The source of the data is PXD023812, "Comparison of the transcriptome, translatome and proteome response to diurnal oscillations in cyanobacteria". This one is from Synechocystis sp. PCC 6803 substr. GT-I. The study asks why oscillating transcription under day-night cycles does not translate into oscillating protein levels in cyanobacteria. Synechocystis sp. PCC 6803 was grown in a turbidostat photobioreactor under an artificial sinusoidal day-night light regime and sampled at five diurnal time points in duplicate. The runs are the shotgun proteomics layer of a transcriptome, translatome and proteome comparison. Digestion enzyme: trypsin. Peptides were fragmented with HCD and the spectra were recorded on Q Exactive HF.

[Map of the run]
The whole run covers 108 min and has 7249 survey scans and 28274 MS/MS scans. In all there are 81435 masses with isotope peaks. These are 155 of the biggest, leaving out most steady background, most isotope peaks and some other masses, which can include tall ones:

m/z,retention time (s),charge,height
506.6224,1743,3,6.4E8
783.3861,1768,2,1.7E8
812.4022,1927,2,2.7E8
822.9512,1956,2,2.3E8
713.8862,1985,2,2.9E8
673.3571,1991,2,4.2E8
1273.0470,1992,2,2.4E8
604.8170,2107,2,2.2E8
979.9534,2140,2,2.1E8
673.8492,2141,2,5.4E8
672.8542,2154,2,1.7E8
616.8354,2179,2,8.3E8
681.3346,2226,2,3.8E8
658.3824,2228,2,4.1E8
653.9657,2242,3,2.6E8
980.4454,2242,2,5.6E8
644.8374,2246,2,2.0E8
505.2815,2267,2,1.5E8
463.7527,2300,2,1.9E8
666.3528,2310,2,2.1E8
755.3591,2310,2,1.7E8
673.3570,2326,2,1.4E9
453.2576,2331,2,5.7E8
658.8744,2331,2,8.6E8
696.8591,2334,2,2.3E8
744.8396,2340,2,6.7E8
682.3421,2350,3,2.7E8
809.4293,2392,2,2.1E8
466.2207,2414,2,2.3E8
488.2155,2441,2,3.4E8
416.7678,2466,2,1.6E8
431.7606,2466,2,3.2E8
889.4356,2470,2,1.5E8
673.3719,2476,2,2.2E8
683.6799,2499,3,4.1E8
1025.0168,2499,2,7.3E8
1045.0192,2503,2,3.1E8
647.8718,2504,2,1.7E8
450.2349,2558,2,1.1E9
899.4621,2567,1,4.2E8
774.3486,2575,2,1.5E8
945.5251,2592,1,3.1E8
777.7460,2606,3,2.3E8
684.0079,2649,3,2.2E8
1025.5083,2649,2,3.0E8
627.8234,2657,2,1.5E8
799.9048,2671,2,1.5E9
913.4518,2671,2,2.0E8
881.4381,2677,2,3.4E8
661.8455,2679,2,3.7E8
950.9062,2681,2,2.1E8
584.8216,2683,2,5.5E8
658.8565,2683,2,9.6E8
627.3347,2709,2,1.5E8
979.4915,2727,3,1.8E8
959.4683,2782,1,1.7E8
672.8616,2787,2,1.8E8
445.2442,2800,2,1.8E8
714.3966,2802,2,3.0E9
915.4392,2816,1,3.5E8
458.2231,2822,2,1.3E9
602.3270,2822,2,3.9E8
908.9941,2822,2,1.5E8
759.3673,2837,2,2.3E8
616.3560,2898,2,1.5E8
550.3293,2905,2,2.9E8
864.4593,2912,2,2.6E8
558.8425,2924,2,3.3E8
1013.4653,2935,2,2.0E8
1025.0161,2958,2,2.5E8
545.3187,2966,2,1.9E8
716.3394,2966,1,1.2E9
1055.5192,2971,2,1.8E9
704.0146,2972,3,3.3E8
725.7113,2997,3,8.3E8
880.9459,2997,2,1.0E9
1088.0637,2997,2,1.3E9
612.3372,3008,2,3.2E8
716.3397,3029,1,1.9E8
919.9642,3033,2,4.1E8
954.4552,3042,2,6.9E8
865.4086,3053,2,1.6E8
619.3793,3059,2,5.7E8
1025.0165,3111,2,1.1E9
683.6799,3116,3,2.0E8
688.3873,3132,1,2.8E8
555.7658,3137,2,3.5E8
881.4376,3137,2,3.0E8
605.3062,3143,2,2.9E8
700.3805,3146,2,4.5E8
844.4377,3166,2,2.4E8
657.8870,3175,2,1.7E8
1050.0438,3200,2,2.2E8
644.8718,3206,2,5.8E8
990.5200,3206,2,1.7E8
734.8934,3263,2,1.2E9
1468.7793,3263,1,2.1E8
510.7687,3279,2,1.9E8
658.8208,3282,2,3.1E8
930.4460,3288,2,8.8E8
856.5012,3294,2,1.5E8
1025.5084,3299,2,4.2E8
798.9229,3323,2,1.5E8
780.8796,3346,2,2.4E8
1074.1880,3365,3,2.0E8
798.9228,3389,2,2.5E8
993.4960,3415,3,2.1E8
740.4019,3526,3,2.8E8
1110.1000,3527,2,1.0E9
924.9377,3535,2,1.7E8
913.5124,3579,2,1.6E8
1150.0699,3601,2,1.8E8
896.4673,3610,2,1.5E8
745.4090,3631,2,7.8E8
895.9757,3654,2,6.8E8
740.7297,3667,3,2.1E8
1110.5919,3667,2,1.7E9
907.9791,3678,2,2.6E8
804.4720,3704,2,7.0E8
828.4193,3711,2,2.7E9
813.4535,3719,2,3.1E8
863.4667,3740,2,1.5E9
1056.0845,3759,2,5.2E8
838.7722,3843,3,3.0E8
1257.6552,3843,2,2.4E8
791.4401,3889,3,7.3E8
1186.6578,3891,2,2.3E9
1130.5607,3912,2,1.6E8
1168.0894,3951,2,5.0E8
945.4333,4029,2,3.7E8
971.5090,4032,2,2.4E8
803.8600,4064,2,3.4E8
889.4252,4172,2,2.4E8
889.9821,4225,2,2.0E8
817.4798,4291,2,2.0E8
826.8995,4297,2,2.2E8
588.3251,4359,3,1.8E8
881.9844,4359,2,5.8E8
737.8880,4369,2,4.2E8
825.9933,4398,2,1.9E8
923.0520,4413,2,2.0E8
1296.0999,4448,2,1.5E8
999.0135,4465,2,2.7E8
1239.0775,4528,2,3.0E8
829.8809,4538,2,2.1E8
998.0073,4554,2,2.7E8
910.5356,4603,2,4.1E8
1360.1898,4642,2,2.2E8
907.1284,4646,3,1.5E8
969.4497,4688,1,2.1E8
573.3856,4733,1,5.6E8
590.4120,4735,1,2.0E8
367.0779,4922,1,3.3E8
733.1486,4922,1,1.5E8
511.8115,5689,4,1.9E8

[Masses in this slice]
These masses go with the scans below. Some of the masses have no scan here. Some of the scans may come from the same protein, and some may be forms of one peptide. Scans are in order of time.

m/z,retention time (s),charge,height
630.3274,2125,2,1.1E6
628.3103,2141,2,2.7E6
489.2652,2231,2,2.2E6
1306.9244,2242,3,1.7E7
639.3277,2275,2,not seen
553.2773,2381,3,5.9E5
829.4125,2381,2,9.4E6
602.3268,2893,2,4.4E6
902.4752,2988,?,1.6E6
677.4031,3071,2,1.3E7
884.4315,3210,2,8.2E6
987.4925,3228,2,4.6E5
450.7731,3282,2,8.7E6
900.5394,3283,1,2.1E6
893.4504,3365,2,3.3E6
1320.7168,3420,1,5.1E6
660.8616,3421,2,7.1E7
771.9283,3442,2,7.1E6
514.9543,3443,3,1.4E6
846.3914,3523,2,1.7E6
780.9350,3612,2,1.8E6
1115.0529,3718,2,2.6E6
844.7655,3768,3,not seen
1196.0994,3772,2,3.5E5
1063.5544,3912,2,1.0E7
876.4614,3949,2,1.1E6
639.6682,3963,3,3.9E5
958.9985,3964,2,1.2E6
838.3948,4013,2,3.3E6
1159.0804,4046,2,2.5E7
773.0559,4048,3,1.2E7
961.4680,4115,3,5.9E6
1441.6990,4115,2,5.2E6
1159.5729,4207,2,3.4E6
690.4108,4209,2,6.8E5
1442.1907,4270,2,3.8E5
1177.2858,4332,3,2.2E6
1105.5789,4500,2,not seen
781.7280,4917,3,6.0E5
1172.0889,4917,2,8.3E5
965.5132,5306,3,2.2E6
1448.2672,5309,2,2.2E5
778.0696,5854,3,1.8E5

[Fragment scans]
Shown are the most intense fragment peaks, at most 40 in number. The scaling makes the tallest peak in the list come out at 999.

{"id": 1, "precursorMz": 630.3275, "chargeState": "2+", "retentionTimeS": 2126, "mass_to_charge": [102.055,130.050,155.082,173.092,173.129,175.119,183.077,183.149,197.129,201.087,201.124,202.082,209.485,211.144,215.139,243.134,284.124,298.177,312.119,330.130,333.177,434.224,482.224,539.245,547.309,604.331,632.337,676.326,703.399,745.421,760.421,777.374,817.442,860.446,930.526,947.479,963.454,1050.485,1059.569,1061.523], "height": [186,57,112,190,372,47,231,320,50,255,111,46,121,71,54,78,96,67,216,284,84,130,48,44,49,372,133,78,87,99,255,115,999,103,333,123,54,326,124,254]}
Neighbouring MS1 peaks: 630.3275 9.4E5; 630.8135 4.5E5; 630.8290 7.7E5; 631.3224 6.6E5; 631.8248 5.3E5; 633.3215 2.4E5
Assignments: [(333.177, "y3 +GEK"), (434.224, "y4 +T"), (547.309, "y5 +L"), (604.331, "y6 +G"), (703.399, "y7 +V"), (760.421, "y8 +G"), (817.442, "y9 +G"), (930.526, "y10 +L"), (1059.569, "y11 +E"), (201.087, "b2 +EA"), (330.130, "b3 +E"), (183.077, "b2-H2O"), (312.119, "b3-H2O"), (482.224, "b5-H2O"), (539.245, "b6-H2O"), (102.055, "a1"), (173.092, "a2"), (197.129, "internal-LT-H2O"), (215.139, "internal-LT"), (243.134, "internal-EL")]
Candidate peptides:
1. EAELGGVGLTGEK | very high
Source protein: oligopeptidase A (prlC, P74571)

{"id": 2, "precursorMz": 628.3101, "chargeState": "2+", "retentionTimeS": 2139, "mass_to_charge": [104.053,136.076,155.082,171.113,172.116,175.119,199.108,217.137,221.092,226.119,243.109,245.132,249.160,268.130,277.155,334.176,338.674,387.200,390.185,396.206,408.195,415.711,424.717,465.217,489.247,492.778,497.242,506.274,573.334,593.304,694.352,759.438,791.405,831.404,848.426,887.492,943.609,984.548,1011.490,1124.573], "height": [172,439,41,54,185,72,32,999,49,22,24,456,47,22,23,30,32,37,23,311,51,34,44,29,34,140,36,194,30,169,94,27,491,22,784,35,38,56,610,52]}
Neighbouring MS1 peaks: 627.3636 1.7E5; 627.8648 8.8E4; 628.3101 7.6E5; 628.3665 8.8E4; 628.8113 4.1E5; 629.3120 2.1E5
Assignments: [(175.119, "y1 +R"), (506.274, "y4 +PYA"), (593.304, "y5 +S"), (694.352, "y6 +T"), (791.405, "y7 +P"), (396.206, "y7++"), (848.426, "y8 +G"), (424.717, "y8++"), (1011.490, "y9 +Y"), (1124.573, "y10 +L"), (245.132, "b2 +ML"), (408.195, "b3 +Y"), (465.217, "b4 +G"), (489.247, "y4-NH3"), (338.674, "y6-H2O++"), (387.200, "y7-H2O++"), (831.404, "y8-NH3"), (415.711, "y8-H2O++"), (497.242, "y9-H2O++"), (390.185, "b3-H2O"), (217.137, "a2"), (155.082, "internal-GP"), (171.113, "internal-PT-CO"), (199.108, "internal-PT"), (221.092, "internal-YG"), (249.160, "internal-LY-CO"), (277.155, "internal-LY"), (334.176, "internal-LYG"), (104.053, "M immonium"), (136.076, "Y immonium")]
Candidate peptides:
1. MLYGPTSPYAR | very high
Source protein: Processing protease (ymxG, P74016)

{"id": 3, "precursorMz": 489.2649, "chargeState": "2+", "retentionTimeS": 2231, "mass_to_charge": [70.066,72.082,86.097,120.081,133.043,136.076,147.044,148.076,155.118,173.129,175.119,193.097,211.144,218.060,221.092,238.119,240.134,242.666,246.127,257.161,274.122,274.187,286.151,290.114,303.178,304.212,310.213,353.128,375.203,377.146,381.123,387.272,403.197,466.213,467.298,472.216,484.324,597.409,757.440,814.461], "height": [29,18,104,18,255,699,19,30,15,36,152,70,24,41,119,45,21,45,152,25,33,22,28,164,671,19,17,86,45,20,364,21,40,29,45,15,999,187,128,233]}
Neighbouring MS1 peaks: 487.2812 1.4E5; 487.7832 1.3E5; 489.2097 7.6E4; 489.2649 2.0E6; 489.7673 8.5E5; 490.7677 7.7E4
Assignments: [(175.119, "y1 +R"), (274.187, "y2 +V"), (387.272, "y3 +I"), (484.324, "y4 +P"), (242.666, "y4++"), (597.409, "y5 +I"), (757.440, "y6 +C[+57.0215]"), (814.461, "y7 +G"), (221.092, "b2 +YG"), (381.123, "b3 +C[+57.0215]"), (257.161, "y2-NH3"), (467.298, "y4-NH3"), (193.097, "a2"), (353.128, "a3"), (211.144, "internal-IP"), (218.060, "internal-GC[+57.0215]"), (246.127, "internal-C[+57.0215]I-CO"), (274.122, "internal-C[+57.0215]I"), (310.213, "internal-PIV"), (70.066, "P immonium"), (72.082, "V immonium"), (86.097, "L/I immonium"), (133.043, "C(cam) immonium"), (136.076, "Y immonium")]
Candidate peptides:
1. YGC[+57.0215]IPIVR | very high
Source protein: Glycogen synthase 1 (glgA1, P74521)

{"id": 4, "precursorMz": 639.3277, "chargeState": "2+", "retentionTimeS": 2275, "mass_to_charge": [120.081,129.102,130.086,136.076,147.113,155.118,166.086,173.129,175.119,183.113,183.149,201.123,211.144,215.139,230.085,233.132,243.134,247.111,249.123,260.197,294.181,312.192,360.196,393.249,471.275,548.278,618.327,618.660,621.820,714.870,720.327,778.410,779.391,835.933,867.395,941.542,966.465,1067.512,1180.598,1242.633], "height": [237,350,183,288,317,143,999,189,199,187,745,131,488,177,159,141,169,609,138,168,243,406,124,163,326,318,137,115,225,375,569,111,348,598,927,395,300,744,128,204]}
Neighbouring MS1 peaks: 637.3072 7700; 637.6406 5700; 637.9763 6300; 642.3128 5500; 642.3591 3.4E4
Assignments: [(175.119, "y1 +R"), (548.278, "y5"), (720.327, "y7 +GD"), (867.395, "y8 +F"), (966.465, "y9 +V"), (1067.512, "y10 +T"), (1180.598, "y11 +L"), (211.144, "b2 +PL"), (312.192, "b3 +T"), (294.181, "b3-H2O"), (393.249, "b4-H2O"), (183.149, "a2"), (173.129, "internal-TV-CO"), (183.113, "internal-TV-H2O"), (201.123, "internal-TV"), (215.139, "internal-LT"), (120.081, "F immonium")]
Candidate peptides:
1. PLTVFGDGSQTR | very high
Source protein: UDP-glucuronate decarboxylase (rfbB, P74036)

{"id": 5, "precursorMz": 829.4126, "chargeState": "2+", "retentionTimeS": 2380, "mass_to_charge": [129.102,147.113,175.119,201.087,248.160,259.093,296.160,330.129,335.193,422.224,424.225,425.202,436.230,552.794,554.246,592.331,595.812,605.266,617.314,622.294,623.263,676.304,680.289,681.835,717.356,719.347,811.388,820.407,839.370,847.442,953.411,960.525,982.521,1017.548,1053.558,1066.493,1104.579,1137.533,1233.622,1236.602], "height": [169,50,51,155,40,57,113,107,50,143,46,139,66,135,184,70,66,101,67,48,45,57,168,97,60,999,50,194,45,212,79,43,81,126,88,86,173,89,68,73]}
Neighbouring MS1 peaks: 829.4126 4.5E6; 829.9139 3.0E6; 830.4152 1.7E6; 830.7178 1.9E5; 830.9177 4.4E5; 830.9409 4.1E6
Assignments: [(175.119, "y1 +R"), (436.230, "y3 +FN"), (622.294, "y5 +GE"), (719.347, "y6 +P"), (847.442, "y7 +K"), (424.225, "y7++"), (960.525, "y8 +L"), (1017.548, "y9 +G"), (1104.579, "y10 +S"), (552.794, "y10++"), (1233.622, "y11 +E"), (617.314, "y11++"), (681.835, "y12++ +E"), (717.356, "y13++ +A"), (296.160, "b3 +[-17.0265]-QIA"), (425.202, "b4 +E"), (554.246, "b5 +E"), (811.388, "b8 +SGL"), (605.266, "y5-NH3"), (623.263, "b6-H2O"), (680.289, "b7-H2O"), (820.407, "precursor-H2O++"), (201.087, "internal-AE"), (259.093, "internal-EE"), (330.129, "internal-AEE")]
Candidate peptides:
1. [-17.0265]-QIAEESGLKPGEFNR | very high
Source protein: Slr1218 protein (slr1218, P73461)

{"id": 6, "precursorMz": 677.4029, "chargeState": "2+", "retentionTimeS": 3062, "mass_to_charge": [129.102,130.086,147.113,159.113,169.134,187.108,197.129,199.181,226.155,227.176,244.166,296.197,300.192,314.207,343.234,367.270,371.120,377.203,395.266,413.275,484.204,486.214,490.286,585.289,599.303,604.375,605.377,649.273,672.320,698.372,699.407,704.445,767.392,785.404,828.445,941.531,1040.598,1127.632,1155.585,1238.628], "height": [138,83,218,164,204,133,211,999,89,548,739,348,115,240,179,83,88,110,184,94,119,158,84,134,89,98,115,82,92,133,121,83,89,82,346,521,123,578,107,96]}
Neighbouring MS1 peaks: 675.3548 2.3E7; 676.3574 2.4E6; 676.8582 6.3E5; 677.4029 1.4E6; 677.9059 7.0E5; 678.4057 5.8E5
Assignments: [(147.113, "y1 +K"), (244.166, "y2 +P"), (343.234, "y3 +V"), (699.407, "y6 +QDI"), (828.445, "y7 +E"), (941.531, "y8 +I"), (1040.598, "y9 +V"), (1127.632, "y10 +S"), (227.176, "b2 +LL"), (314.207, "b3 +S"), (413.275, "b4 +V"), (129.102, "y1-H2O"), (130.086, "y1-NH3"), (226.155, "y2-H2O"), (296.197, "b3-H2O"), (395.266, "b4-H2O"), (199.181, "a2"), (159.113, "internal-SV-CO"), (169.134, "internal-VP-CO"), (187.108, "internal-SV"), (197.129, "internal-VP"), (300.192, "internal-LSV")]
Candidate peptides:
1. LLSVIEQDIVPK | very high
Source protein: Slr1161 protein (slr1161, P74236)

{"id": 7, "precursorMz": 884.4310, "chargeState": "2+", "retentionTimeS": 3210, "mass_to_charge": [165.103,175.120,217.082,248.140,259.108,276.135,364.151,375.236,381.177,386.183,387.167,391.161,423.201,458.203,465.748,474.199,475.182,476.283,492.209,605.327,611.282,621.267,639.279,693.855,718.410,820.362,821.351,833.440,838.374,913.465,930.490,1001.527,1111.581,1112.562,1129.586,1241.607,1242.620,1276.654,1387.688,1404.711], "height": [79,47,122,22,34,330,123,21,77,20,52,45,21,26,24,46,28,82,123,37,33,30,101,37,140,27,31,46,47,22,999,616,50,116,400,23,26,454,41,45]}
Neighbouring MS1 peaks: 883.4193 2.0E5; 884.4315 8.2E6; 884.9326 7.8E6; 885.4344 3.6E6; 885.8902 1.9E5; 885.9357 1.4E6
Assignments: [(175.120, "y1 +R"), (375.236, "y3 +SL"), (476.283, "y4 +T"), (605.327, "y5 +E"), (718.410, "y6 +L"), (833.440, "y7 +D"), (930.490, "y8 +P"), (465.748, "y8++"), (1001.527, "y9 +A"), (1129.586, "y10 +Q"), (1276.654, "y11 +F"), (1404.711, "y12 +Q"), (217.082, "b2 +TD"), (364.151, "b3 +F"), (492.209, "b4 +Q"), (639.279, "b5 +F"), (838.374, "b7 +QA"), (913.465, "y8-NH3"), (1111.581, "y10-H2O"), (1112.562, "y10-NH3"), (1387.688, "y12-NH3"), (693.855, "y12-H2O++"), (474.199, "b4-H2O"), (475.182, "b4-NH3"), (621.267, "b5-H2O"), (820.362, "b7-H2O"), (821.351, "b7-NH3"), (611.282, "a5"), (248.140, "internal-FQ-CO"), (276.135, "internal-FQ"), (391.161, "internal-DFQ"), (423.201, "internal-FQF")]
Candidate peptides:
1. TDFQFQAPDLETSLR | very high
Source protein: Epimerase family protein slr1223 (slr1223, P73467)

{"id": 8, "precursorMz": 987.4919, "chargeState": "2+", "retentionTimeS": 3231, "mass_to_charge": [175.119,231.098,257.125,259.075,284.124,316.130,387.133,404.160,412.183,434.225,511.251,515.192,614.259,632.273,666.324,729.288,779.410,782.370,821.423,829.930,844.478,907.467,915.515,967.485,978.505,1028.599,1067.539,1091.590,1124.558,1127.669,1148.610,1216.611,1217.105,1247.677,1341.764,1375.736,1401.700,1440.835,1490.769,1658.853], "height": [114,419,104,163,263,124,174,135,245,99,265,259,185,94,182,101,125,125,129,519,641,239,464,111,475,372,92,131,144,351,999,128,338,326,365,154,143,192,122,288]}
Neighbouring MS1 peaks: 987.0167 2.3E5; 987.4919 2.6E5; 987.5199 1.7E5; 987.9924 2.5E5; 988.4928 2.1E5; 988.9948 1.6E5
Assignments: [(175.119, "y1 +R"), (666.324, "y6"), (779.410, "y7 +L"), (907.467, "y8 +Q"), (978.505, "y9 +A"), (1091.590, "y10 +L"), (1148.610, "y11 +G"), (1247.677, "y12 +V"), (1375.736, "y13 +Q"), (1490.769, "y14 +D"), (1658.853, "y16 +PA"), (829.930, "y16++"), (316.130, "b2 +WE"), (821.423, "y16-NH3++"), (284.124, "internal-PAD"), (412.183, "internal-PADQ"), (511.251, "internal-PADQV")]
Candidate peptides:
1. WEPADQVGLAQLTGTTMR | very high
Source protein: Processing protease (ymxG, P74016)
Likely also present: EM[+15.9949]QQVDVVIAPSLLTEGK (2+), giving y4 434.225, b5 632.273, y8 844.478, y9 915.515, y10 1028.599, y11 1127.669, y13 1341.764, y14 1440.835

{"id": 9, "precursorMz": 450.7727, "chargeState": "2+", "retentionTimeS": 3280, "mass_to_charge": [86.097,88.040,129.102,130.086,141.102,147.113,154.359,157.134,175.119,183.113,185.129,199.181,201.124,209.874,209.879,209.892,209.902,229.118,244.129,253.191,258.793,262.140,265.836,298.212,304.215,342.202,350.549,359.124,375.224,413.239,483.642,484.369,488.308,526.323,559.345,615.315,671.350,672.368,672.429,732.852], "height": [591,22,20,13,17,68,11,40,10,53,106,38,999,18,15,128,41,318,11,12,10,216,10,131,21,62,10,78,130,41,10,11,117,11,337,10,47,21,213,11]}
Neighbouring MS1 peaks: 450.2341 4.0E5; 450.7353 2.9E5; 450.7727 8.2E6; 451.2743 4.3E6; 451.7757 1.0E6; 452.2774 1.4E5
Assignments: [(147.113, "y1 +K"), (262.140, "y2 +D"), (375.224, "y3 +I"), (488.308, "y4 +L"), (559.345, "y5 +A"), (672.429, "y6 +I"), (229.118, "b2 +DL"), (342.202, "b3 +I"), (413.239, "b4 +A"), (526.323, "b5 +L"), (129.102, "y1-H2O"), (130.086, "y1-NH3"), (244.129, "y2-H2O"), (88.040, "a1"), (201.124, "a2"), (157.134, "internal-IA-CO"), (185.129, "internal-IA"), (298.212, "internal-LIA"), (86.097, "L/I immonium")]
Candidate peptides:
1. DLIALIDK | very high
Source protein: Epimerase family protein slr1223 (slr1223, P73467)

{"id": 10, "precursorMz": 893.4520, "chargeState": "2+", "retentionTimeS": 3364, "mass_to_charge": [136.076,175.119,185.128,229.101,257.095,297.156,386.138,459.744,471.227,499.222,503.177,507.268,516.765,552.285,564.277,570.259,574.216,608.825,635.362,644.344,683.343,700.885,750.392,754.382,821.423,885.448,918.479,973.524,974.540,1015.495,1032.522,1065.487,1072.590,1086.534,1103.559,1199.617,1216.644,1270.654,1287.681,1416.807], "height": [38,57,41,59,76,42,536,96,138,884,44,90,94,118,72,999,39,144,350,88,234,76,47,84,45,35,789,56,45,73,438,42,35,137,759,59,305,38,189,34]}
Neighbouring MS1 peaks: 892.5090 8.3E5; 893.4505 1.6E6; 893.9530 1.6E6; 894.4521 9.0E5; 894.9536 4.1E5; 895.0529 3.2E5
Assignments: [(175.119, "y1 +R"), (507.268, "y4 +GQF"), (635.362, "y5 +K"), (750.392, "y6 +D"), (821.423, "y7 +A"), (918.479, "y8 +P"), (459.744, "y8++"), (1032.522, "y9 +N"), (516.765, "y9++"), (1103.559, "y10 +A"), (552.285, "y10++"), (1216.644, "y11 +I"), (608.825, "y11++"), (1287.681, "y12 +A"), (644.344, "y12++"), (700.885, "y13++ +L"), (257.095, "b2 +C[+39.9949]I"), (386.138, "b3 +E"), (499.222, "b4 +L"), (570.259, "b5 +A"), (683.343, "b6 +I"), (754.382, "b7 +A"), (1015.495, "y9-NH3"), (1086.534, "y10-NH3"), (1199.617, "y11-NH3"), (1270.654, "y12-NH3"), (229.101, "a2"), (471.227, "a4"), (185.128, "internal-LA")]
Candidate peptides:
1. C[+39.9949]IELAIANPADKGQFR | moderate
Source protein: Sulfolipid biosynthesis protein SqdB (sqdB, P73128), if the peptide is right

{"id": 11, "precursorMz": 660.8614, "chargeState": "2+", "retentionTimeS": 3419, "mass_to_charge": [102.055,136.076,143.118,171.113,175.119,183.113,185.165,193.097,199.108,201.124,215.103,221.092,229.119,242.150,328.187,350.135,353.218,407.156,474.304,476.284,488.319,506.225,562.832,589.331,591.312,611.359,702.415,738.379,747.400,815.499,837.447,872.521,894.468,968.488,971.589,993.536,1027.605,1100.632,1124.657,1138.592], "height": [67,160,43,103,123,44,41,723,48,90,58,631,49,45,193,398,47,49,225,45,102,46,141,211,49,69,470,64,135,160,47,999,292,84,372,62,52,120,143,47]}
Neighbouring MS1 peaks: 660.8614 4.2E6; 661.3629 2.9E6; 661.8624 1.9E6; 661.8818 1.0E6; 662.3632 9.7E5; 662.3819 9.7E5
Assignments: [(175.119, "y1 +R"), (474.304, "y4 +SLV"), (589.331, "y5 +D"), (702.415, "y6 +L"), (815.499, "y7 +I"), (872.521, "y8 +G"), (971.589, "y9 +V"), (1100.632, "y10 +E"), (221.092, "b2 +GY"), (350.135, "b3 +E"), (506.225, "b5 +VG"), (193.097, "a2"), (143.118, "internal-GI-CO"), (171.113, "internal-GI"), (183.113, "internal-SL-H2O"), (201.124, "internal-SL"), (229.119, "internal-EV"), (102.055, "E immonium"), (136.076, "Y immonium")]
Candidate peptides:
1. GYEVGILDSLVR | very high
Source protein: Sulfolipid biosynthesis protein SqdB (sqdB, P73128)

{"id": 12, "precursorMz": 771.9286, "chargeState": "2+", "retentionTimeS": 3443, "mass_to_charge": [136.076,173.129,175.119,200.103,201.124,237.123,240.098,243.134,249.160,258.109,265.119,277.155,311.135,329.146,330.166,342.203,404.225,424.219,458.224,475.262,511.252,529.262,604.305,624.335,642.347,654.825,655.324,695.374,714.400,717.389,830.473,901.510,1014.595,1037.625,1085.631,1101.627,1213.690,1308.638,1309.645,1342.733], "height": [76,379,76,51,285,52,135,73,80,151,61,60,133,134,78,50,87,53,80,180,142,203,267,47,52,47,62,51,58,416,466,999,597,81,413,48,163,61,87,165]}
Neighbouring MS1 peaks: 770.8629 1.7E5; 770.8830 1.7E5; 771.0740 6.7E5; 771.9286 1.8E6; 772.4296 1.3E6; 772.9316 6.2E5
Assignments: [(175.119, "y1 +R"), (404.225, "y4 +GAT"), (475.262, "y5 +A"), (604.305, "y6 +E"), (717.389, "y7 +I"), (830.473, "y8 +L"), (901.510, "y9 +A"), (1014.595, "y10 +I"), (1085.631, "y11 +A"), (1213.690, "y12 +Q"), (1342.733, "y13 +E"), (201.124, "b2 +TV"), (330.166, "b3 +E"), (458.224, "b4 +Q"), (529.262, "b5 +A"), (642.347, "b6 +I"), (511.252, "b5-H2O"), (624.335, "b6-H2O"), (695.374, "b7-H2O"), (173.129, "a2"), (200.103, "internal-QA"), (240.098, "internal-EQ-H2O"), (243.134, "internal-IE"), (258.109, "internal-EQ"), (311.135, "internal-EQA-H2O"), (329.146, "internal-EQA")]
Candidate peptides:
1. TVEQAIALIEAGATR | very high
Source protein: Deoxyribose-phosphate aldolase (deoC, P73618)

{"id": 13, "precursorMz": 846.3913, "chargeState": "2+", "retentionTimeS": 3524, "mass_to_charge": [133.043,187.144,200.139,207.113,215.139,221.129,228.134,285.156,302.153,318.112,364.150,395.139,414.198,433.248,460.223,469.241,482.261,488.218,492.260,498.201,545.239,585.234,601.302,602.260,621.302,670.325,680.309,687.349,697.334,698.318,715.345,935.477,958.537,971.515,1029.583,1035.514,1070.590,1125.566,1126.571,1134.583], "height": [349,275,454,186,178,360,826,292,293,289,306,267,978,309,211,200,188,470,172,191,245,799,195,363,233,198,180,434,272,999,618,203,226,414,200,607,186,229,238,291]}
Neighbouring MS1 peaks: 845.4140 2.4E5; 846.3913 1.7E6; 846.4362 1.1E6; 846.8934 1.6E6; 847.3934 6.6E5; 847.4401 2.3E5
Assignments: [(492.260, "y4"), (621.302, "y5 +E"), (1035.514, "y9"), (1134.583, "y10 +V"), (395.139, "b3 +SFC[+57.0215]"), (971.515, "y9-CH4SO"), (1070.590, "y10-CH4SO"), (207.113, "a2"), (133.043, "C(cam) immonium")]
Candidate peptides:
1. SFC[+57.0215]YVSDLVEGLM[+15.9949]R | high
Source protein: UDP-glucuronate decarboxylase (rfbB, P74036)

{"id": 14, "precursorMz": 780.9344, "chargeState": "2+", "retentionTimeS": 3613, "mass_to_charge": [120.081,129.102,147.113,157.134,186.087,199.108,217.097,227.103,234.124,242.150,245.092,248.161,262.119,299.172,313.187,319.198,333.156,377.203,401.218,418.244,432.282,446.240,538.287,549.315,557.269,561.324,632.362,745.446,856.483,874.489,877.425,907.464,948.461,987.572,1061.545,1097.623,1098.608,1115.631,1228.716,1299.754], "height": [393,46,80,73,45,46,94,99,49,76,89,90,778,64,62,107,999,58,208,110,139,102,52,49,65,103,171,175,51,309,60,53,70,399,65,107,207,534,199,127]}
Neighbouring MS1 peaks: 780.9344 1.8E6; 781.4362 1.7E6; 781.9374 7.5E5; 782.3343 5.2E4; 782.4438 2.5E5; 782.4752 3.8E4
Assignments: [(147.113, "y1 +K"), (248.161, "y2 +T"), (319.198, "y3 +A"), (432.282, "y4 +L"), (561.324, "y5 +E"), (632.362, "y6 +A"), (745.446, "y7 +L"), (874.489, "y8 +E"), (987.572, "y9 +L"), (1115.631, "y10 +Q"), (1228.716, "y11 +I"), (1299.754, "y12 +A"), (262.119, "b2 +FN"), (333.156, "b3 +A"), (446.240, "b4 +I"), (129.102, "y1-H2O"), (856.483, "y8-H2O"), (1097.623, "y10-H2O"), (1098.608, "y10-NH3"), (549.315, "y10-H2O++"), (245.092, "b2-NH3"), (557.269, "b5-NH3"), (234.124, "a2"), (418.244, "a4"), (186.087, "internal-NA"), (242.150, "internal-IQ"), (299.172, "internal-NAI"), (313.187, "internal-AIQ"), (120.081, "F immonium")]
Candidate peptides:
1. FNAIQLELAELATK | very high
Source protein: oligopeptidase A (prlC, P74571)

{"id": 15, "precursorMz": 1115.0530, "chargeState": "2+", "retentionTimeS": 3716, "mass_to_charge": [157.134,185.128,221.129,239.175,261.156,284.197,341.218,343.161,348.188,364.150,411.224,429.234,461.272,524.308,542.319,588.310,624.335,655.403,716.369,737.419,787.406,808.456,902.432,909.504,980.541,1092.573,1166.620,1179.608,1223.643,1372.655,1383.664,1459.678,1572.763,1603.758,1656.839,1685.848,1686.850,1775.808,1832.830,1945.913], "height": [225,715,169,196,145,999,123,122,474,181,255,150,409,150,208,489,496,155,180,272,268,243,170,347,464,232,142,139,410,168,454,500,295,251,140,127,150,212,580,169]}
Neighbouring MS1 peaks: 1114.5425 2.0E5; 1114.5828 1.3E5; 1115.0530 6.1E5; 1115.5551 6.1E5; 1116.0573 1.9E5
Assignments: [(261.156, "y2 +NK"), (348.188, "y3 +S"), (461.272, "y4 +L"), (624.335, "y5 +Y"), (737.419, "y6 +L"), (808.456, "y7 +A"), (909.504, "y8 +T"), (980.541, "y9 +A"), (1166.620, "y10 +W"), (1223.643, "y11 +G"), (1383.664, "y12 +C[+57.0215]"), (1603.758, "y14 +GY"), (1775.808, "y16 +GD"), (1832.830, "y17 +G"), (1945.913, "y18 +I"), (185.128, "b2 +AL"), (284.197, "b3 +V"), (157.134, "a2"), (343.161, "internal-IGGD")]
Candidate peptides:
1. ALVIGGDGYC[+57.0215]GWATALYLSNK | very high
Source protein: Sulfolipid biosynthesis protein SqdB (sqdB, P73128)

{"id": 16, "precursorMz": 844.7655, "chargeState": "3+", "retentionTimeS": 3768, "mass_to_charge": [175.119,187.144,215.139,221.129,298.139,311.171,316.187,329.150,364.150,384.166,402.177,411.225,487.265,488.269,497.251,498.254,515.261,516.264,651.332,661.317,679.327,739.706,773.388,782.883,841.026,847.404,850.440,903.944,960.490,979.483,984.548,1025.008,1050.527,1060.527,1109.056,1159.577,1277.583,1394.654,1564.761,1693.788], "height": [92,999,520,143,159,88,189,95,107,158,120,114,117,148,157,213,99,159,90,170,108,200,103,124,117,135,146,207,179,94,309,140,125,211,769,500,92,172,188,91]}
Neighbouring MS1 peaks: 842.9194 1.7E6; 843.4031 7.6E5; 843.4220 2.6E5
Assignments: [(175.119, "y1 +R"), (850.440, "y7"), (979.483, "y8 +E"), (1394.654, "y12"), (1564.761, "y14 +GL"), (782.883, "y14++"), (1693.788, "y15 +E"), (847.404, "y15++"), (903.944, "y16++ +L"), (960.490, "y17++ +L"), (1025.008, "y18++ +E"), (1060.527, "y19++ +A"), (1109.056, "y20++ +P"), (739.706, "y20+++"), (1159.577, "y21++ +T"), (773.388, "y21+++"), (215.139, "b2 +TI"), (316.187, "b3 +T"), (187.144, "a2"), (298.139, "internal-PAE"), (411.225, "internal-PAEL")]
Candidate peptides:
1. TITPAELLEGLGDDKETAENFLR | very high
Source protein: Slr1194 protein (slr1194, P73342)

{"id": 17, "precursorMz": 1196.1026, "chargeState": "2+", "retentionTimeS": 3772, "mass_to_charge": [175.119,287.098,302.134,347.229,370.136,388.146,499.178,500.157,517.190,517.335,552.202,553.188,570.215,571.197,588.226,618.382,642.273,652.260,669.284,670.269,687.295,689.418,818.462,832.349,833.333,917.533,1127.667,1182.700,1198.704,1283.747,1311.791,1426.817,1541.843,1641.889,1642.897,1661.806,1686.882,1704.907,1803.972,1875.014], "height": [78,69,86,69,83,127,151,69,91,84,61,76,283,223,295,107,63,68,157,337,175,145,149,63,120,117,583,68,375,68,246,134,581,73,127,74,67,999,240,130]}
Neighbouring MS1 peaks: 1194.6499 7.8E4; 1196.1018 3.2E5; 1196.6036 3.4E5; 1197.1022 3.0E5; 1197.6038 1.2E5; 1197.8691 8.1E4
Assignments: [(347.229, "y3 +TVK"), (517.335, "y5 +GL"), (618.382, "y6 +T"), (689.418, "y7 +A"), (818.462, "y8 +E"), (917.533, "y9 +V"), (1127.667, "y11 +PI"), (1198.704, "y12 +A"), (1311.791, "y13 +I"), (1426.817, "y14 +D"), (1541.843, "y15 +N[+0.9840]"), (1704.907, "y16 +Y"), (1803.972, "y17 +V"), (1875.014, "y18 +A"), (287.098, "b3 +DGN"), (388.146, "b4 +T"), (517.190, "b5 +E"), (588.226, "b6 +A"), (687.295, "b7 +V"), (1686.882, "y16-H2O"), (370.136, "b4-H2O"), (499.178, "b5-H2O"), (570.215, "b6-H2O"), (571.197, "b6-NH3"), (669.284, "b7-H2O"), (670.269, "b7-NH3"), (832.349, "b8-H2O"), (833.333, "b8-NH3"), (302.134, "internal-TEA")]
Candidate peptides:
1. DGNTEAVYN[+0.9840]DIAPIVEATGLTVK | very high
Source protein: Deoxyribose-phosphate aldolase (deoC, P73618)

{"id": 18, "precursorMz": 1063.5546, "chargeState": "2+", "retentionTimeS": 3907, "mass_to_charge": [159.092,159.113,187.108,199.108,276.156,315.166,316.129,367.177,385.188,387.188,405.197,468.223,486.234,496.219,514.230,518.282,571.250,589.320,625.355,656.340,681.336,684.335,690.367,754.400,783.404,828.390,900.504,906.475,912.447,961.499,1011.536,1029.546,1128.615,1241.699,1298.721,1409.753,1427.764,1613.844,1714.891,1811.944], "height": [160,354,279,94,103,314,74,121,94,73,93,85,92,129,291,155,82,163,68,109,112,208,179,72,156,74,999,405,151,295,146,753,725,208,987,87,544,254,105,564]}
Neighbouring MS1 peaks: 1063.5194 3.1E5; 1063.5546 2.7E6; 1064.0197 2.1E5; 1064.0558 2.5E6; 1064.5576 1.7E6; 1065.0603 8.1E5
Assignments: [(276.156, "y2 +EK"), (405.197, "y3 +E"), (518.282, "y4 +L"), (589.320, "y5 +A"), (690.367, "y6 +T"), (900.504, "y8 +PL"), (1029.546, "y9 +E"), (1128.615, "y10 +V"), (1241.699, "y11 +L"), (1298.721, "y12 +G"), (1427.764, "y13 +E"), (1613.844, "y14 +W"), (1714.891, "y15 +T"), (1811.944, "y16 +P"), (906.475, "y16++"), (187.108, "b2 +SV"), (315.166, "b3 +Q"), (828.390, "b7"), (387.188, "y3-H2O"), (1011.536, "y9-H2O"), (1409.753, "y13-H2O"), (961.499, "y17-H2O++"), (681.336, "b6-H2O"), (159.113, "a2"), (199.108, "internal-PT"), (316.129, "internal-WE"), (367.177, "internal-PTW-H2O"), (385.188, "internal-PTW"), (486.234, "internal-WEGL"), (514.230, "internal-PTWE"), (571.250, "internal-PTWEG"), (625.355, "internal-PLTALE"), (684.335, "internal-PTWEGL"), (159.092, "W immonium")]
Candidate peptides:
1. SVQPTWEGLVEPLTALEEK | very high
Source protein: oligopeptidase A (prlC, P74571)

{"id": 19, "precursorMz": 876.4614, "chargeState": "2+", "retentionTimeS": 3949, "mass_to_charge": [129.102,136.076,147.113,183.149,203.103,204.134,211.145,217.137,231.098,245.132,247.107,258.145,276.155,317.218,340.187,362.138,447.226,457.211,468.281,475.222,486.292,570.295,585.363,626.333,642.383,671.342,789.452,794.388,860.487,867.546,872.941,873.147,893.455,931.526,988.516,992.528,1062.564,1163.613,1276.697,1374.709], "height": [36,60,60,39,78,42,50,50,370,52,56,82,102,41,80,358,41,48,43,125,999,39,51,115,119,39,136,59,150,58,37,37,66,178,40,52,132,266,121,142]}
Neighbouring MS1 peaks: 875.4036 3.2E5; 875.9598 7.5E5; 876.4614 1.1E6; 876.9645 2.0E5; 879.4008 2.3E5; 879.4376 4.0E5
Assignments: [(794.388, "y6"), (893.455, "y7 +V"), (447.226, "y7++"), (992.528, "y8 +V"), (1374.709, "y12"), (247.107, "b2-H2O"), (136.076, "Y immonium")]
Candidate peptides:
1. YTLPN[+0.9840]GLVVYLMPDR | very low
Source protein: Processing protease (ymxG, P74016), if the peptide is right

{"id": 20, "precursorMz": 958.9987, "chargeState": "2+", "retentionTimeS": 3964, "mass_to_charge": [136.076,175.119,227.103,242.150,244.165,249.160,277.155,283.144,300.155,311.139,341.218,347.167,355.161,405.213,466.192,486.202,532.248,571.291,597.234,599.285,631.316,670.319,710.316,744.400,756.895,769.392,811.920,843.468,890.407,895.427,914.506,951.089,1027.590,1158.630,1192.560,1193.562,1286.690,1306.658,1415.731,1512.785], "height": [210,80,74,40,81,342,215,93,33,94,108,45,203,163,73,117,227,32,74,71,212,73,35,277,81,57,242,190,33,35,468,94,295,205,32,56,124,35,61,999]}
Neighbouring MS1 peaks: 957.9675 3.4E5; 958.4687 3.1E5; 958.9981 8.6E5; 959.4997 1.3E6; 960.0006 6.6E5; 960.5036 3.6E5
Assignments: [(175.119, "y1 +R"), (347.167, "y3 +GD"), (532.248, "y5 +GQ"), (744.400, "y7 +IV"), (843.468, "y8 +V"), (914.506, "y9 +A"), (1027.590, "y10 +I"), (1158.630, "y11 +M"), (1415.731, "y13 +EQ"), (1512.785, "y14 +P"), (756.895, "y14++"), (277.155, "b2 +YL"), (405.213, "b3 +Q"), (890.407, "b7"), (1286.690, "b11"), (811.920, "y15-H2O++"), (249.160, "a2"), (227.103, "internal-PE"), (242.150, "internal-LQ"), (355.161, "internal-QPE"), (486.202, "internal-PEQM"), (599.285, "internal-PEQMI"), (670.319, "internal-PEQMIA"), (136.076, "Y immonium")]
Candidate peptides:
1. YLQPEQMIAVIVGQGDR | very high
Source protein: Processing protease (ymxG, P74016)

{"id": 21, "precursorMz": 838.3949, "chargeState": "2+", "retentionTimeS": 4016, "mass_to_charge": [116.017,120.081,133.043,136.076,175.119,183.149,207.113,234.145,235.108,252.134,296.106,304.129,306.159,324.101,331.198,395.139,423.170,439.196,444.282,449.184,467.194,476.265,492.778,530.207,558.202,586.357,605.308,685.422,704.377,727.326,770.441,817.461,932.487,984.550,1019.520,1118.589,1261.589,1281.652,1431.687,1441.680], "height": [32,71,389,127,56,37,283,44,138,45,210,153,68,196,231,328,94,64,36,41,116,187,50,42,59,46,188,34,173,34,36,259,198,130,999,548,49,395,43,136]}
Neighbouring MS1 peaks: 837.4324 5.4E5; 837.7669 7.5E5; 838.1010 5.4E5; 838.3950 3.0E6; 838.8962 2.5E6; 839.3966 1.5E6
Against scan 13, this peptide measures about 15.99 Da lighter. Recurring here: that scan's b3. Moved by the same mass: scan 13's y4 to 476.265, y5 to 605.308, y9 to 1019.520, y10 to 1118.589.
Assignments: [(175.119, "y1 +R"), (306.159, "y2 +M"), (476.265, "y4 +GL"), (605.308, "y5 +E"), (704.377, "y6 +V"), (817.461, "y7 +L"), (932.487, "y8 +D"), (1019.520, "y9 +S"), (1118.589, "y10 +V"), (1281.652, "y11 +Y"), (1441.680, "y12 +C[+57.0215]"), (235.108, "b2 +SF"), (395.139, "b3 +C[+57.0215]"), (558.202, "b4 +Y"), (207.113, "a2"), (530.207, "a4"), (296.106, "internal-C[+57.0215]Y-CO"), (324.101, "internal-C[+57.0215]Y"), (423.170, "internal-C[+57.0215]YV"), (120.081, "F immonium"), (133.043, "C(cam) immonium"), (136.076, "Y immonium")]
Candidate peptides:
1. SFC[+57.0215]YVSDLVEGLMR | very high
Source protein: UDP-glucuronate decarboxylase (rfbB, P74036)
Likely also present: GEYGGLVYLPISAENDFVAAIPSK (3+), giving y2 234.145, y3 331.198, y4 444.282, y6 586.357, y7 685.422

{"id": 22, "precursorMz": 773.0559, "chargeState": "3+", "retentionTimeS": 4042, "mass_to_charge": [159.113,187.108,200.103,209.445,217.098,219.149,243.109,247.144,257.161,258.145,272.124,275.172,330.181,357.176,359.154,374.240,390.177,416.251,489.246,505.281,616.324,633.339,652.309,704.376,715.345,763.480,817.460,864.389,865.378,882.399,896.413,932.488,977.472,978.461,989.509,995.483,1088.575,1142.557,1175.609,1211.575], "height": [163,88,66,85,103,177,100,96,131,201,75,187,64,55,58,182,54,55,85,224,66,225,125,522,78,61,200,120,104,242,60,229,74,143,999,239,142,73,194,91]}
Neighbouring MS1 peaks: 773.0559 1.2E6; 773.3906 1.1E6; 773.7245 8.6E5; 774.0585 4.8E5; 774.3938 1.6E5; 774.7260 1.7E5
Assignments: [(275.172, "y2 +QK"), (374.240, "y3 +V"), (505.281, "y4 +M"), (633.339, "y5 +Q"), (704.376, "y6 +A"), (817.460, "y7 +L"), (932.488, "y8 +D"), (989.509, "y9 +G"), (1088.575, "y10 +V"), (1175.609, "y11 +S"), (247.144, "b2 +VF"), (489.246, "b4 +NQ"), (652.309, "b5 +Y"), (882.399, "b7 +TE"), (995.483, "b8 +L"), (1142.557, "b9 +F"), (257.161, "y2-H2O"), (258.145, "y2-NH3"), (864.389, "b7-H2O"), (865.378, "b7-NH3"), (977.472, "b8-H2O"), (978.461, "b8-NH3"), (1211.575, "b10-H2O"), (219.149, "a2"), (159.113, "internal-SV-CO"), (187.108, "internal-SV"), (200.103, "internal-AQ"), (243.109, "internal-NQ"), (272.124, "internal-VGD"), (357.176, "internal-GDLA"), (359.154, "internal-SVGD"), (390.177, "internal-FNQ")]
Candidate peptides:
1. VFNQYTELFSVGDLAQMVQK | very high
Source protein: Sulfolipid biosynthesis protein SqdB (sqdB, P73128)

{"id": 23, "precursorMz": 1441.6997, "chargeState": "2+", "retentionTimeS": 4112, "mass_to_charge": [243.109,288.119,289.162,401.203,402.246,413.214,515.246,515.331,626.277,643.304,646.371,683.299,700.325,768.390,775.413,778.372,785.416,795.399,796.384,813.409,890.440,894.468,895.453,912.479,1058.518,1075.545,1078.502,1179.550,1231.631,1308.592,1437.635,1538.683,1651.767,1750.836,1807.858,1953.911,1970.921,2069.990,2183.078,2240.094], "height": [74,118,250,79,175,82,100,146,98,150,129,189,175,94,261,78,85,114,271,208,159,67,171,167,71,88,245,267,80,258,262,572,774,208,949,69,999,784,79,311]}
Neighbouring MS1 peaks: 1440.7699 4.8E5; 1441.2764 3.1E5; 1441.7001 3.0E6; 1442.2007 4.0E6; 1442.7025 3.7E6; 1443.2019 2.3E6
Assignments: [(289.162, "y2 +NR"), (402.246, "y3 +I"), (515.331, "y4 +L"), (646.371, "y5 +M"), (775.413, "y6 +E"), (890.440, "y7 +D"), (1078.502, "y9 +GM"), (1179.550, "y10 +T"), (1308.592, "y11 +E"), (1437.635, "y12 +E"), (1538.683, "y13 +T"), (1651.767, "y14 +L"), (1750.836, "y15 +V"), (1807.858, "y16 +G"), (1970.921, "y17 +Y"), (2069.990, "y18 +V"), (2183.078, "y19 +I"), (2240.094, "y20 +G"), (288.119, "b3 +ATD"), (401.203, "b4 +L"), (515.246, "b5 +N"), (643.304, "b6 +Q"), (700.325, "b7 +G"), (813.409, "b8 +I"), (912.479, "b9 +V"), (1075.545, "b10 +Y"), (1231.631, "b12 +GV"), (626.277, "b6-NH3"), (683.299, "b7-NH3"), (795.399, "b8-H2O"), (796.384, "b8-NH3"), (894.468, "b9-H2O"), (895.453, "b9-NH3"), (1058.518, "b10-NH3"), (785.416, "a8"), (243.109, "internal-NQ"), (413.214, "internal-LNQG")]
Candidate peptides:
1. ATDLNQGIVYGVLTEETGMDEMLINR | very high
Source protein: Sulfolipid biosynthesis protein SqdB (sqdB, P73128)

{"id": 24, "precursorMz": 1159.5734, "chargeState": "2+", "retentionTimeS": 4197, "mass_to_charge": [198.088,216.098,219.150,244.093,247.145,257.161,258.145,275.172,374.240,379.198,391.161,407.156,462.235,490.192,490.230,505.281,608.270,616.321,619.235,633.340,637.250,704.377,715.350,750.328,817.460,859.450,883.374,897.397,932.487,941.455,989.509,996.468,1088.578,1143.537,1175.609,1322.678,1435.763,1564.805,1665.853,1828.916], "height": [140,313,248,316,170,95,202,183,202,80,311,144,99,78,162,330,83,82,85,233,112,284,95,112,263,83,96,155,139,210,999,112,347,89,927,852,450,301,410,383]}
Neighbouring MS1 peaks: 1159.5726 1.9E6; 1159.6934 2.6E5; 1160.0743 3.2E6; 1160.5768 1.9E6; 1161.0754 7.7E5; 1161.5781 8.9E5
Against scan 22, the neutral mass is about 0.99 Da heavier. The peaks in common include that scan's y4, y5, y6, y7, y8, y9, y10 and y11. Shifted by that mass: that scan's b4 to 490.230, b8 to 996.468, b9 to 1143.537.
Assignments: [(275.172, "y2 +QK"), (374.240, "y3 +V"), (505.281, "y4 +M"), (633.340, "y5 +Q"), (704.377, "y6 +A"), (817.460, "y7 +L"), (932.487, "y8 +D"), (989.509, "y9 +G"), (1088.578, "y10 +V"), (1175.609, "y11 +S"), (1322.678, "y12 +F"), (1435.763, "y13 +L"), (1564.805, "y14 +E"), (1665.853, "y15 +T"), (1828.916, "y16 +Y"), (247.145, "b2 +VF"), (490.230, "b4 +N[+0.9840]Q"), (996.468, "b8"), (1143.537, "b9 +F"), (257.161, "y2-H2O"), (258.145, "y2-NH3"), (219.150, "a2"), (462.235, "a4"), (216.098, "internal-N[+0.9840]Q-CO"), (244.093, "internal-N[+0.9840]Q"), (391.161, "internal-FN[+0.9840]Q"), (407.156, "internal-N[+0.9840]QY")]
Candidate peptides:
1. VFN[+0.9840]QYTELFSVGDLAQMVQK | high
2. VFNQ[+0.9840]YTELFSVGDLAQMVQK | very low
Source protein: Sulfolipid biosynthesis protein SqdB (sqdB, P73128)

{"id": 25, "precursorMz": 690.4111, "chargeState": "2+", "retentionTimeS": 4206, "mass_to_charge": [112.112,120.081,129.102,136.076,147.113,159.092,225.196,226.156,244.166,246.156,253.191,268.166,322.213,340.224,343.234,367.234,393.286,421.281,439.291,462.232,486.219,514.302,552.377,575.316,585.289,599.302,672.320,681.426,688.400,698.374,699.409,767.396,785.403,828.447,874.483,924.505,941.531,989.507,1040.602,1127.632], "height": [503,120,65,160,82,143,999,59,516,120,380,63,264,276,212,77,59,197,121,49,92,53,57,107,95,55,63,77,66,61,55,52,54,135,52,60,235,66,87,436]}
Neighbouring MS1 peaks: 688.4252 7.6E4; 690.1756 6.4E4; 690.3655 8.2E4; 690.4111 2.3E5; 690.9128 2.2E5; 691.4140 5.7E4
Compared with scan 6, the neutral mass is about 26.02 Da heavier. Shared peaks include that scan's y1, y2, y3, y6, y7, y8, y9 and y10. Moved by the same mass: scan 6's b2 to 253.191, b3 to 340.224, b4 to 439.291.
Assignments: [(147.113, "y1 +K"), (244.166, "y2 +P"), (343.234, "y3 +V"), (699.409, "y6 +QDI"), (828.447, "y7 +E"), (941.531, "y8 +I"), (1040.602, "y9 +V"), (1127.632, "y10 +S"), (253.191, "b2 +[+26.0157]-LL"), (340.224, "b3 +S"), (439.291, "b4 +V"), (552.377, "b5 +I"), (924.505, "b8 +EQD"), (129.102, "y1-H2O"), (226.156, "y2-H2O"), (322.213, "b3-H2O"), (421.281, "b4-H2O"), (112.112, "a1"), (225.196, "a2"), (486.219, "internal-IEQD")]
Candidate peptides:
1. [+26.0157]-LLSVIEQDIVPK | moderate
Source protein: Slr1161 protein (slr1161, P74236), if the peptide is right

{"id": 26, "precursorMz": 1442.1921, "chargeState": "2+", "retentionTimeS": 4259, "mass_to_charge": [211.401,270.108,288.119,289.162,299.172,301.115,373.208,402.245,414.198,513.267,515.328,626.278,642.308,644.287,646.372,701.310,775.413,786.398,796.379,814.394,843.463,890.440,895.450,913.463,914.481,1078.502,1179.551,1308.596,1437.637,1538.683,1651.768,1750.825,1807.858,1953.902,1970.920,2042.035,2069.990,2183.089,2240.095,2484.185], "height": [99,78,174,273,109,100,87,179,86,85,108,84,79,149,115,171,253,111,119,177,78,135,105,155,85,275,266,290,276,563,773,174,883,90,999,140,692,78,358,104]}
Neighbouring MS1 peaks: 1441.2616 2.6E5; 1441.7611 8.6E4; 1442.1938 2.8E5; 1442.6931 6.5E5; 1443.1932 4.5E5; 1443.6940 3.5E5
Against scan 23, the neutral mass is about 0.98 Da heavier. Shared peaks include scan 23's y13, y14, y15, y16, y17, y18, y19 and y20. Moved by the same mass: scan 23's b6 to 644.287, b7 to 701.310, b8 to 814.394, b9 to 913.463.
Assignments: [(289.162, "y2 +NR"), (402.245, "y3 +I"), (515.328, "y4 +L"), (646.372, "y5 +M"), (775.413, "y6 +E"), (890.440, "y7 +D"), (1078.502, "y9 +GM"), (1179.551, "y10 +T"), (1308.596, "y11 +E"), (1437.637, "y12 +E"), (1538.683, "y13 +T"), (1651.768, "y14 +L"), (1750.825, "y15 +V"), (1807.858, "y16 +G"), (1970.920, "y17 +Y"), (2069.990, "y18 +V"), (2183.089, "y19 +I"), (2240.095, "y20 +G"), (288.119, "b3 +ATD"), (644.287, "b6 +LN[+0.9840]Q"), (701.310, "b7 +G"), (814.394, "b8 +I"), (913.463, "b9 +V"), (1953.902, "y17-NH3"), (270.108, "b3-H2O"), (626.278, "b6-H2O"), (796.379, "b8-H2O"), (895.450, "b9-H2O"), (786.398, "a8"), (299.172, "internal-QGI"), (301.115, "internal-N[+0.9840]QG"), (414.198, "internal-LN[+0.9840]QG")]
Candidate peptides:
1. ATDLN[+0.9840]QGIVYGVLTEETGMDEMLINR | moderate
2. ATDLNQ[+0.9840]GIVYGVLTEETGMDEMLINR | very low
Source protein: Sulfolipid biosynthesis protein SqdB (sqdB, P73128)

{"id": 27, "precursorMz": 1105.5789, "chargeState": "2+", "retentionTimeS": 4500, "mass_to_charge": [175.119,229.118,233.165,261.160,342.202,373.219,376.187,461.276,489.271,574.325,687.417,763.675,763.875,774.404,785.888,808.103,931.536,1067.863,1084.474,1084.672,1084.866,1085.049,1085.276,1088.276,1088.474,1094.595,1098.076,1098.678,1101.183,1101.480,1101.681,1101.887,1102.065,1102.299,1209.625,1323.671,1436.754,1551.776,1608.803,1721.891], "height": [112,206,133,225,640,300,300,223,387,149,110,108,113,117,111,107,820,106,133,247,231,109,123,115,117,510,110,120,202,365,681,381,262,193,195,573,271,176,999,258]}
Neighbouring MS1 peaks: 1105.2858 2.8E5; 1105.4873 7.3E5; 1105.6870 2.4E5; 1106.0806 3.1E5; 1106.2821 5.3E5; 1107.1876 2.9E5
Assignments: [(175.119, "y1 +R"), (574.325, "y5"), (687.417, "y6 +L"), (931.536, "y8 +PF"), (1094.595, "y9 +Y"), (1209.625, "y10 +D"), (1323.671, "y11 +N"), (1436.754, "y12 +I"), (1551.776, "y13 +D"), (1608.803, "y14 +G"), (1721.891, "y15 +I"), (229.118, "b2 +ID"), (342.202, "b3 +L"), (489.271, "b4 +F"), (774.404, "b7 +IGD"), (461.276, "a4"), (233.165, "internal-LF-CO"), (261.160, "internal-LF"), (376.187, "internal-DLF")]
Candidate peptides:
1. IDLFIGDINDYPFLTNALR | very high
Source protein: Sulfolipid biosynthesis protein SqdB (sqdB, P73128)

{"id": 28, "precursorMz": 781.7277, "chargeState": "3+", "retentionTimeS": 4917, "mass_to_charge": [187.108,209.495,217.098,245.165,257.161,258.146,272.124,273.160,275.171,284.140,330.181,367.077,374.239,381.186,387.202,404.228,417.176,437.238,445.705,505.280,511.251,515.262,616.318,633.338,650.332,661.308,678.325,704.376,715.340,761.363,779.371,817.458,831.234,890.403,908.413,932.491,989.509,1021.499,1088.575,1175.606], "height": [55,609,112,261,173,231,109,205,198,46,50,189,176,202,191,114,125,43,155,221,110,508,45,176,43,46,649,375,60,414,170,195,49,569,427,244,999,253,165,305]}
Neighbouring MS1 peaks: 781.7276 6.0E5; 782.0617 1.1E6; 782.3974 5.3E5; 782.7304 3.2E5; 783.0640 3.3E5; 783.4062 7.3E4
Relative to scan 22, this peptide measures about 26.02 Da heavier. Recurring here: that scan's y4, y5, y6, y7, y8, y9, y10 and y11. Shifted by that mass: that scan's b2 to 273.160, b4 to 515.262, b5 to 678.325, b7 to 908.413, b8 to 1021.499.
Assignments: [(275.171, "y2 +QK"), (374.239, "y3 +V"), (505.280, "y4 +M"), (633.338, "y5 +Q"), (704.376, "y6 +A"), (817.458, "y7 +L"), (932.491, "y8 +D"), (989.509, "y9 +G"), (1088.575, "y10 +V"), (1175.606, "y11 +S"), (273.160, "b2 +[+26.0157]-VF"), (387.202, "b3 +N"), (515.262, "b4 +Q"), (678.325, "b5 +Y"), (779.371, "b6 +T"), (908.413, "b7 +E"), (1021.499, "b8 +L"), (257.161, "y2-H2O"), (258.146, "y2-NH3"), (616.318, "y5-NH3"), (761.363, "b6-H2O"), (890.403, "b7-H2O"), (245.165, "a2"), (650.332, "a5"), (187.108, "internal-SV"), (272.124, "internal-VGD")]
Candidate peptides:
1. [+26.0157]-VFNQYTELFSVGDLAQMVQK | high
Source protein: Sulfolipid biosynthesis protein SqdB (sqdB, P73128)

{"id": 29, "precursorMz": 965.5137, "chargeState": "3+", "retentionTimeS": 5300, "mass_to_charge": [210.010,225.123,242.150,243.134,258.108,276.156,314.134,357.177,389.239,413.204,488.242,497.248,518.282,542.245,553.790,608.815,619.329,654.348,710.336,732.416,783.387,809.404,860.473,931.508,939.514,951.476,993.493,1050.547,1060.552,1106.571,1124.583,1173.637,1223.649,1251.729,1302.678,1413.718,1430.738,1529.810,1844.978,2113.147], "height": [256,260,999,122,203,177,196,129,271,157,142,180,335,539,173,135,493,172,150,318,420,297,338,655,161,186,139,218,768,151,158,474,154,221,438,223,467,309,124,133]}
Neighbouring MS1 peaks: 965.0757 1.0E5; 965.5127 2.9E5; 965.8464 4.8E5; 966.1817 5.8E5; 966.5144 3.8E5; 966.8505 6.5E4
Assignments: [(276.156, "y2 +EK"), (389.239, "y3 +L"), (518.282, "y4 +E"), (619.329, "y5 +T"), (732.416, "y6 +L"), (860.473, "y7 +Q"), (931.508, "y8 +A"), (1060.552, "y9 +E"), (1173.637, "y10 +L"), (1302.678, "y11 +E"), (1430.738, "y12 +Q"), (1529.810, "y13 +V"), (1844.978, "y16 +TTL"), (242.150, "b2 +IQ"), (654.348, "b6"), (783.387, "b7 +E"), (951.476, "b9 +PA"), (1050.547, "b10 +V"), (1413.718, "y12-NH3"), (225.123, "b2-NH3"), (243.134, "internal-EL"), (258.108, "internal-QE"), (314.134, "internal-PTD"), (357.177, "internal-VQE"), (413.204, "internal-PTDV"), (542.245, "internal-PTDVE")]
Candidate peptides:
1. IQPTDVEPAVTTLVQELEAQLTELEK | very high
Source protein: oligopeptidase A (prlC, P74571)

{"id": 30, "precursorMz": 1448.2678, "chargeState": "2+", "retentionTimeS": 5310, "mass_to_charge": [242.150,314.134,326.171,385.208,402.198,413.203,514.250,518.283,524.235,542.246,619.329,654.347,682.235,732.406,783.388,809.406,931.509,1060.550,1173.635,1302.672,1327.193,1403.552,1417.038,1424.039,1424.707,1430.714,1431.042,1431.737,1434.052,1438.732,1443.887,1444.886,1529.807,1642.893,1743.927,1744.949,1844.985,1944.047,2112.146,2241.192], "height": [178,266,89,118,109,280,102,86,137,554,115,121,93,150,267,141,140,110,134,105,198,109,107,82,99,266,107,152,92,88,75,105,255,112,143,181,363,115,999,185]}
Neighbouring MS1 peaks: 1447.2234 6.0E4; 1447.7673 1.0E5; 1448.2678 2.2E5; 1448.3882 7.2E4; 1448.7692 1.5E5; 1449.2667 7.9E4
Assignments: [(518.283, "y4"), (619.329, "y5 +T"), (732.406, "y6 +L"), (931.509, "y8 +AQ"), (1060.550, "y9 +E"), (1173.635, "y10 +L"), (1302.672, "y11 +E"), (1529.807, "y13 +VQ"), (1642.893, "y14 +L"), (1743.927, "y15 +T"), (1844.985, "y16 +T"), (1944.047, "y17 +V"), (2112.146, "y19 +PA"), (2241.192, "y20 +E"), (1327.193, "y24++"), (242.150, "b2 +IQ"), (654.347, "b6"), (783.388, "b7 +E"), (314.134, "internal-PTD"), (326.171, "internal-VEP"), (413.203, "internal-PTDV"), (542.246, "internal-PTDVE")]
Candidate peptides:
1. IQPTDVEPAVTTLVQELEAQLTELEK isolated at M+1 | very high
Source protein: oligopeptidase A (prlC, P74571)

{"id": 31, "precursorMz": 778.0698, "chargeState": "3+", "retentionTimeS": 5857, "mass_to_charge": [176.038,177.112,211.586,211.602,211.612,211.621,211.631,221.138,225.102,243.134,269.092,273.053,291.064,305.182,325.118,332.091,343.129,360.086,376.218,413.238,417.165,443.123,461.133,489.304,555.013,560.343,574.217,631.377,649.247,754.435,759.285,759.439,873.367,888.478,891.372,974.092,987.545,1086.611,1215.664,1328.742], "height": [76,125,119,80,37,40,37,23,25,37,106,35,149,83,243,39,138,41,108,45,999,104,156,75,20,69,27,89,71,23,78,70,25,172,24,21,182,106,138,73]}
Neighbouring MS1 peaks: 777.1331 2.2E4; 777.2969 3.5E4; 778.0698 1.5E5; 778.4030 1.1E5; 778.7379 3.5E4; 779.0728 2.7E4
Assignments: none
Candidate peptides: unassigned

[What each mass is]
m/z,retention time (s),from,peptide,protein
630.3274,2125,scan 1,EAELGGVGLTGEK,prlC
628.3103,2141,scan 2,MLYGPTSPYAR,ymxG
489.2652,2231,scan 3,YGC[+57.0215]IPIVR,glgA1
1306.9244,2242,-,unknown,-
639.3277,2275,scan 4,PLTVFGDGSQTR,rfbB
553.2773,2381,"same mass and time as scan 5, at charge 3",[-17.0265]-QIAEESGLKPGEFNR,Slr1218 protein (P73461)
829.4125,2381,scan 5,[-17.0265]-QIAEESGLKPGEFNR,Slr1218 protein (P73461)
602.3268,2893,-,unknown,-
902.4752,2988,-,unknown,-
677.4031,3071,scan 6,LLSVIEQDIVPK,Slr1161 protein (P74236)
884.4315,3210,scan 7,TDFQFQAPDLETSLR,slr1223
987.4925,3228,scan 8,WEPADQVGLAQLTGTTMR,ymxG
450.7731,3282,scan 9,DLIALIDK,slr1223
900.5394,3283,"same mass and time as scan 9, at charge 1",DLIALIDK,slr1223
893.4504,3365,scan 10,C[+39.9949]IELAIANPADKGQFR (uncertain),"sqdB, if the peptide is right"
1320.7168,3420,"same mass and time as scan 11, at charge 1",GYEVGILDSLVR,sqdB
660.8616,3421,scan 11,GYEVGILDSLVR,sqdB
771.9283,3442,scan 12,TVEQAIALIEAGATR,deoC
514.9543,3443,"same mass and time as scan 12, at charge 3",TVEQAIALIEAGATR,deoC
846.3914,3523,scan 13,SFC[+57.0215]YVSDLVEGLM[+15.9949]R,rfbB
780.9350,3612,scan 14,FNAIQLELAELATK,prlC
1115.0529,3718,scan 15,ALVIGGDGYC[+57.0215]GWATALYLSNK,sqdB
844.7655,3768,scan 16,TITPAELLEGLGDDKETAENFLR,Slr1194 protein (P73342)
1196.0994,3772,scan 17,DGNTEAVYN[+0.9840]DIAPIVEATGLTVK,deoC
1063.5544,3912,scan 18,SVQPTWEGLVEPLTALEEK,prlC
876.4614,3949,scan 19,YTLPN[+0.9840]GLVVYLMPDR (only a guess),"ymxG, if the peptide is right"
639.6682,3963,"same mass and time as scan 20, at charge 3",YLQPEQMIAVIVGQGDR,ymxG
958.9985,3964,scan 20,YLQPEQMIAVIVGQGDR,ymxG
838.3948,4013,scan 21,SFC[+57.0215]YVSDLVEGLMR,rfbB
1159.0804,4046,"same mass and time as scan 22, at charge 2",VFNQYTELFSVGDLAQMVQK,sqdB
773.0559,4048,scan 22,VFNQYTELFSVGDLAQMVQK,sqdB
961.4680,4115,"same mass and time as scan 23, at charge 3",ATDLNQGIVYGVLTEETGMDEMLINR,sqdB
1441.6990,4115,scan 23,ATDLNQGIVYGVLTEETGMDEMLINR,sqdB
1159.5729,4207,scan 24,VFN[+0.9840]QYTELFSVGDLAQMVQK (site uncertain),sqdB
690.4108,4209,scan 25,[+26.0157]-LLSVIEQDIVPK (uncertain),"Slr1161 protein (P74236), if the peptide is right"
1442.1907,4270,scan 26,ATDLN[+0.9840]QGIVYGVLTEETGMDEMLINR (site uncertain),sqdB
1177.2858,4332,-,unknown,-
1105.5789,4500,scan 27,IDLFIGDINDYPFLTNALR,sqdB
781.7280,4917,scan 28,[+26.0157]-VFNQYTELFSVGDLAQMVQK,sqdB
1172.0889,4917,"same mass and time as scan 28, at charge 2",[+26.0157]-VFNQYTELFSVGDLAQMVQK,sqdB
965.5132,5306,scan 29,IQPTDVEPAVTTLVQELEAQLTELEK,prlC
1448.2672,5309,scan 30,IQPTDVEPAVTTLVQELEAQLTELEK isolated at M+1,prlC
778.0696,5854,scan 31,unknown,-

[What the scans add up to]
- Scans 1, 14, 18, 29 and 30: 4 peptides of oligopeptidase A (prlC, P74571). These scans cover residues 41-85, 159-171 and 175-188 of its 713 residues.
- Scans 2, 8 and 20: 3 peptides of Processing protease (ymxG, P74016). These scans cover residues 112-129, 222-232 and 473-489 of its 513 residues. Scan 19 may belong here too.
- Scans 4, 13 and 21: 2 peptides of UDP-glucuronate decarboxylase (rfbB, P74036). These scans cover residues 217-242 of its 328 residues.
- Scans 7 and 9: 2 peptides of Epimerase family protein slr1223 (slr1223, P73467). These scans cover residues 211-218 and 288-302 of its 307 residues.
- Scans 11, 15, 22, 23, 24, 26, 27 and 28: 5 peptides of Sulfolipid biosynthesis protein SqdB (sqdB, P73128). These scans cover residues 3-35, 68-86, 203-228 and 289-308 of its 383 residues. Scan 10 may belong here too.
- Scans 12 and 17: 2 peptides of Deoxyribose-phosphate aldolase (deoC, P73618). These scans cover residues 105-127 and 191-205 of its 225 residues.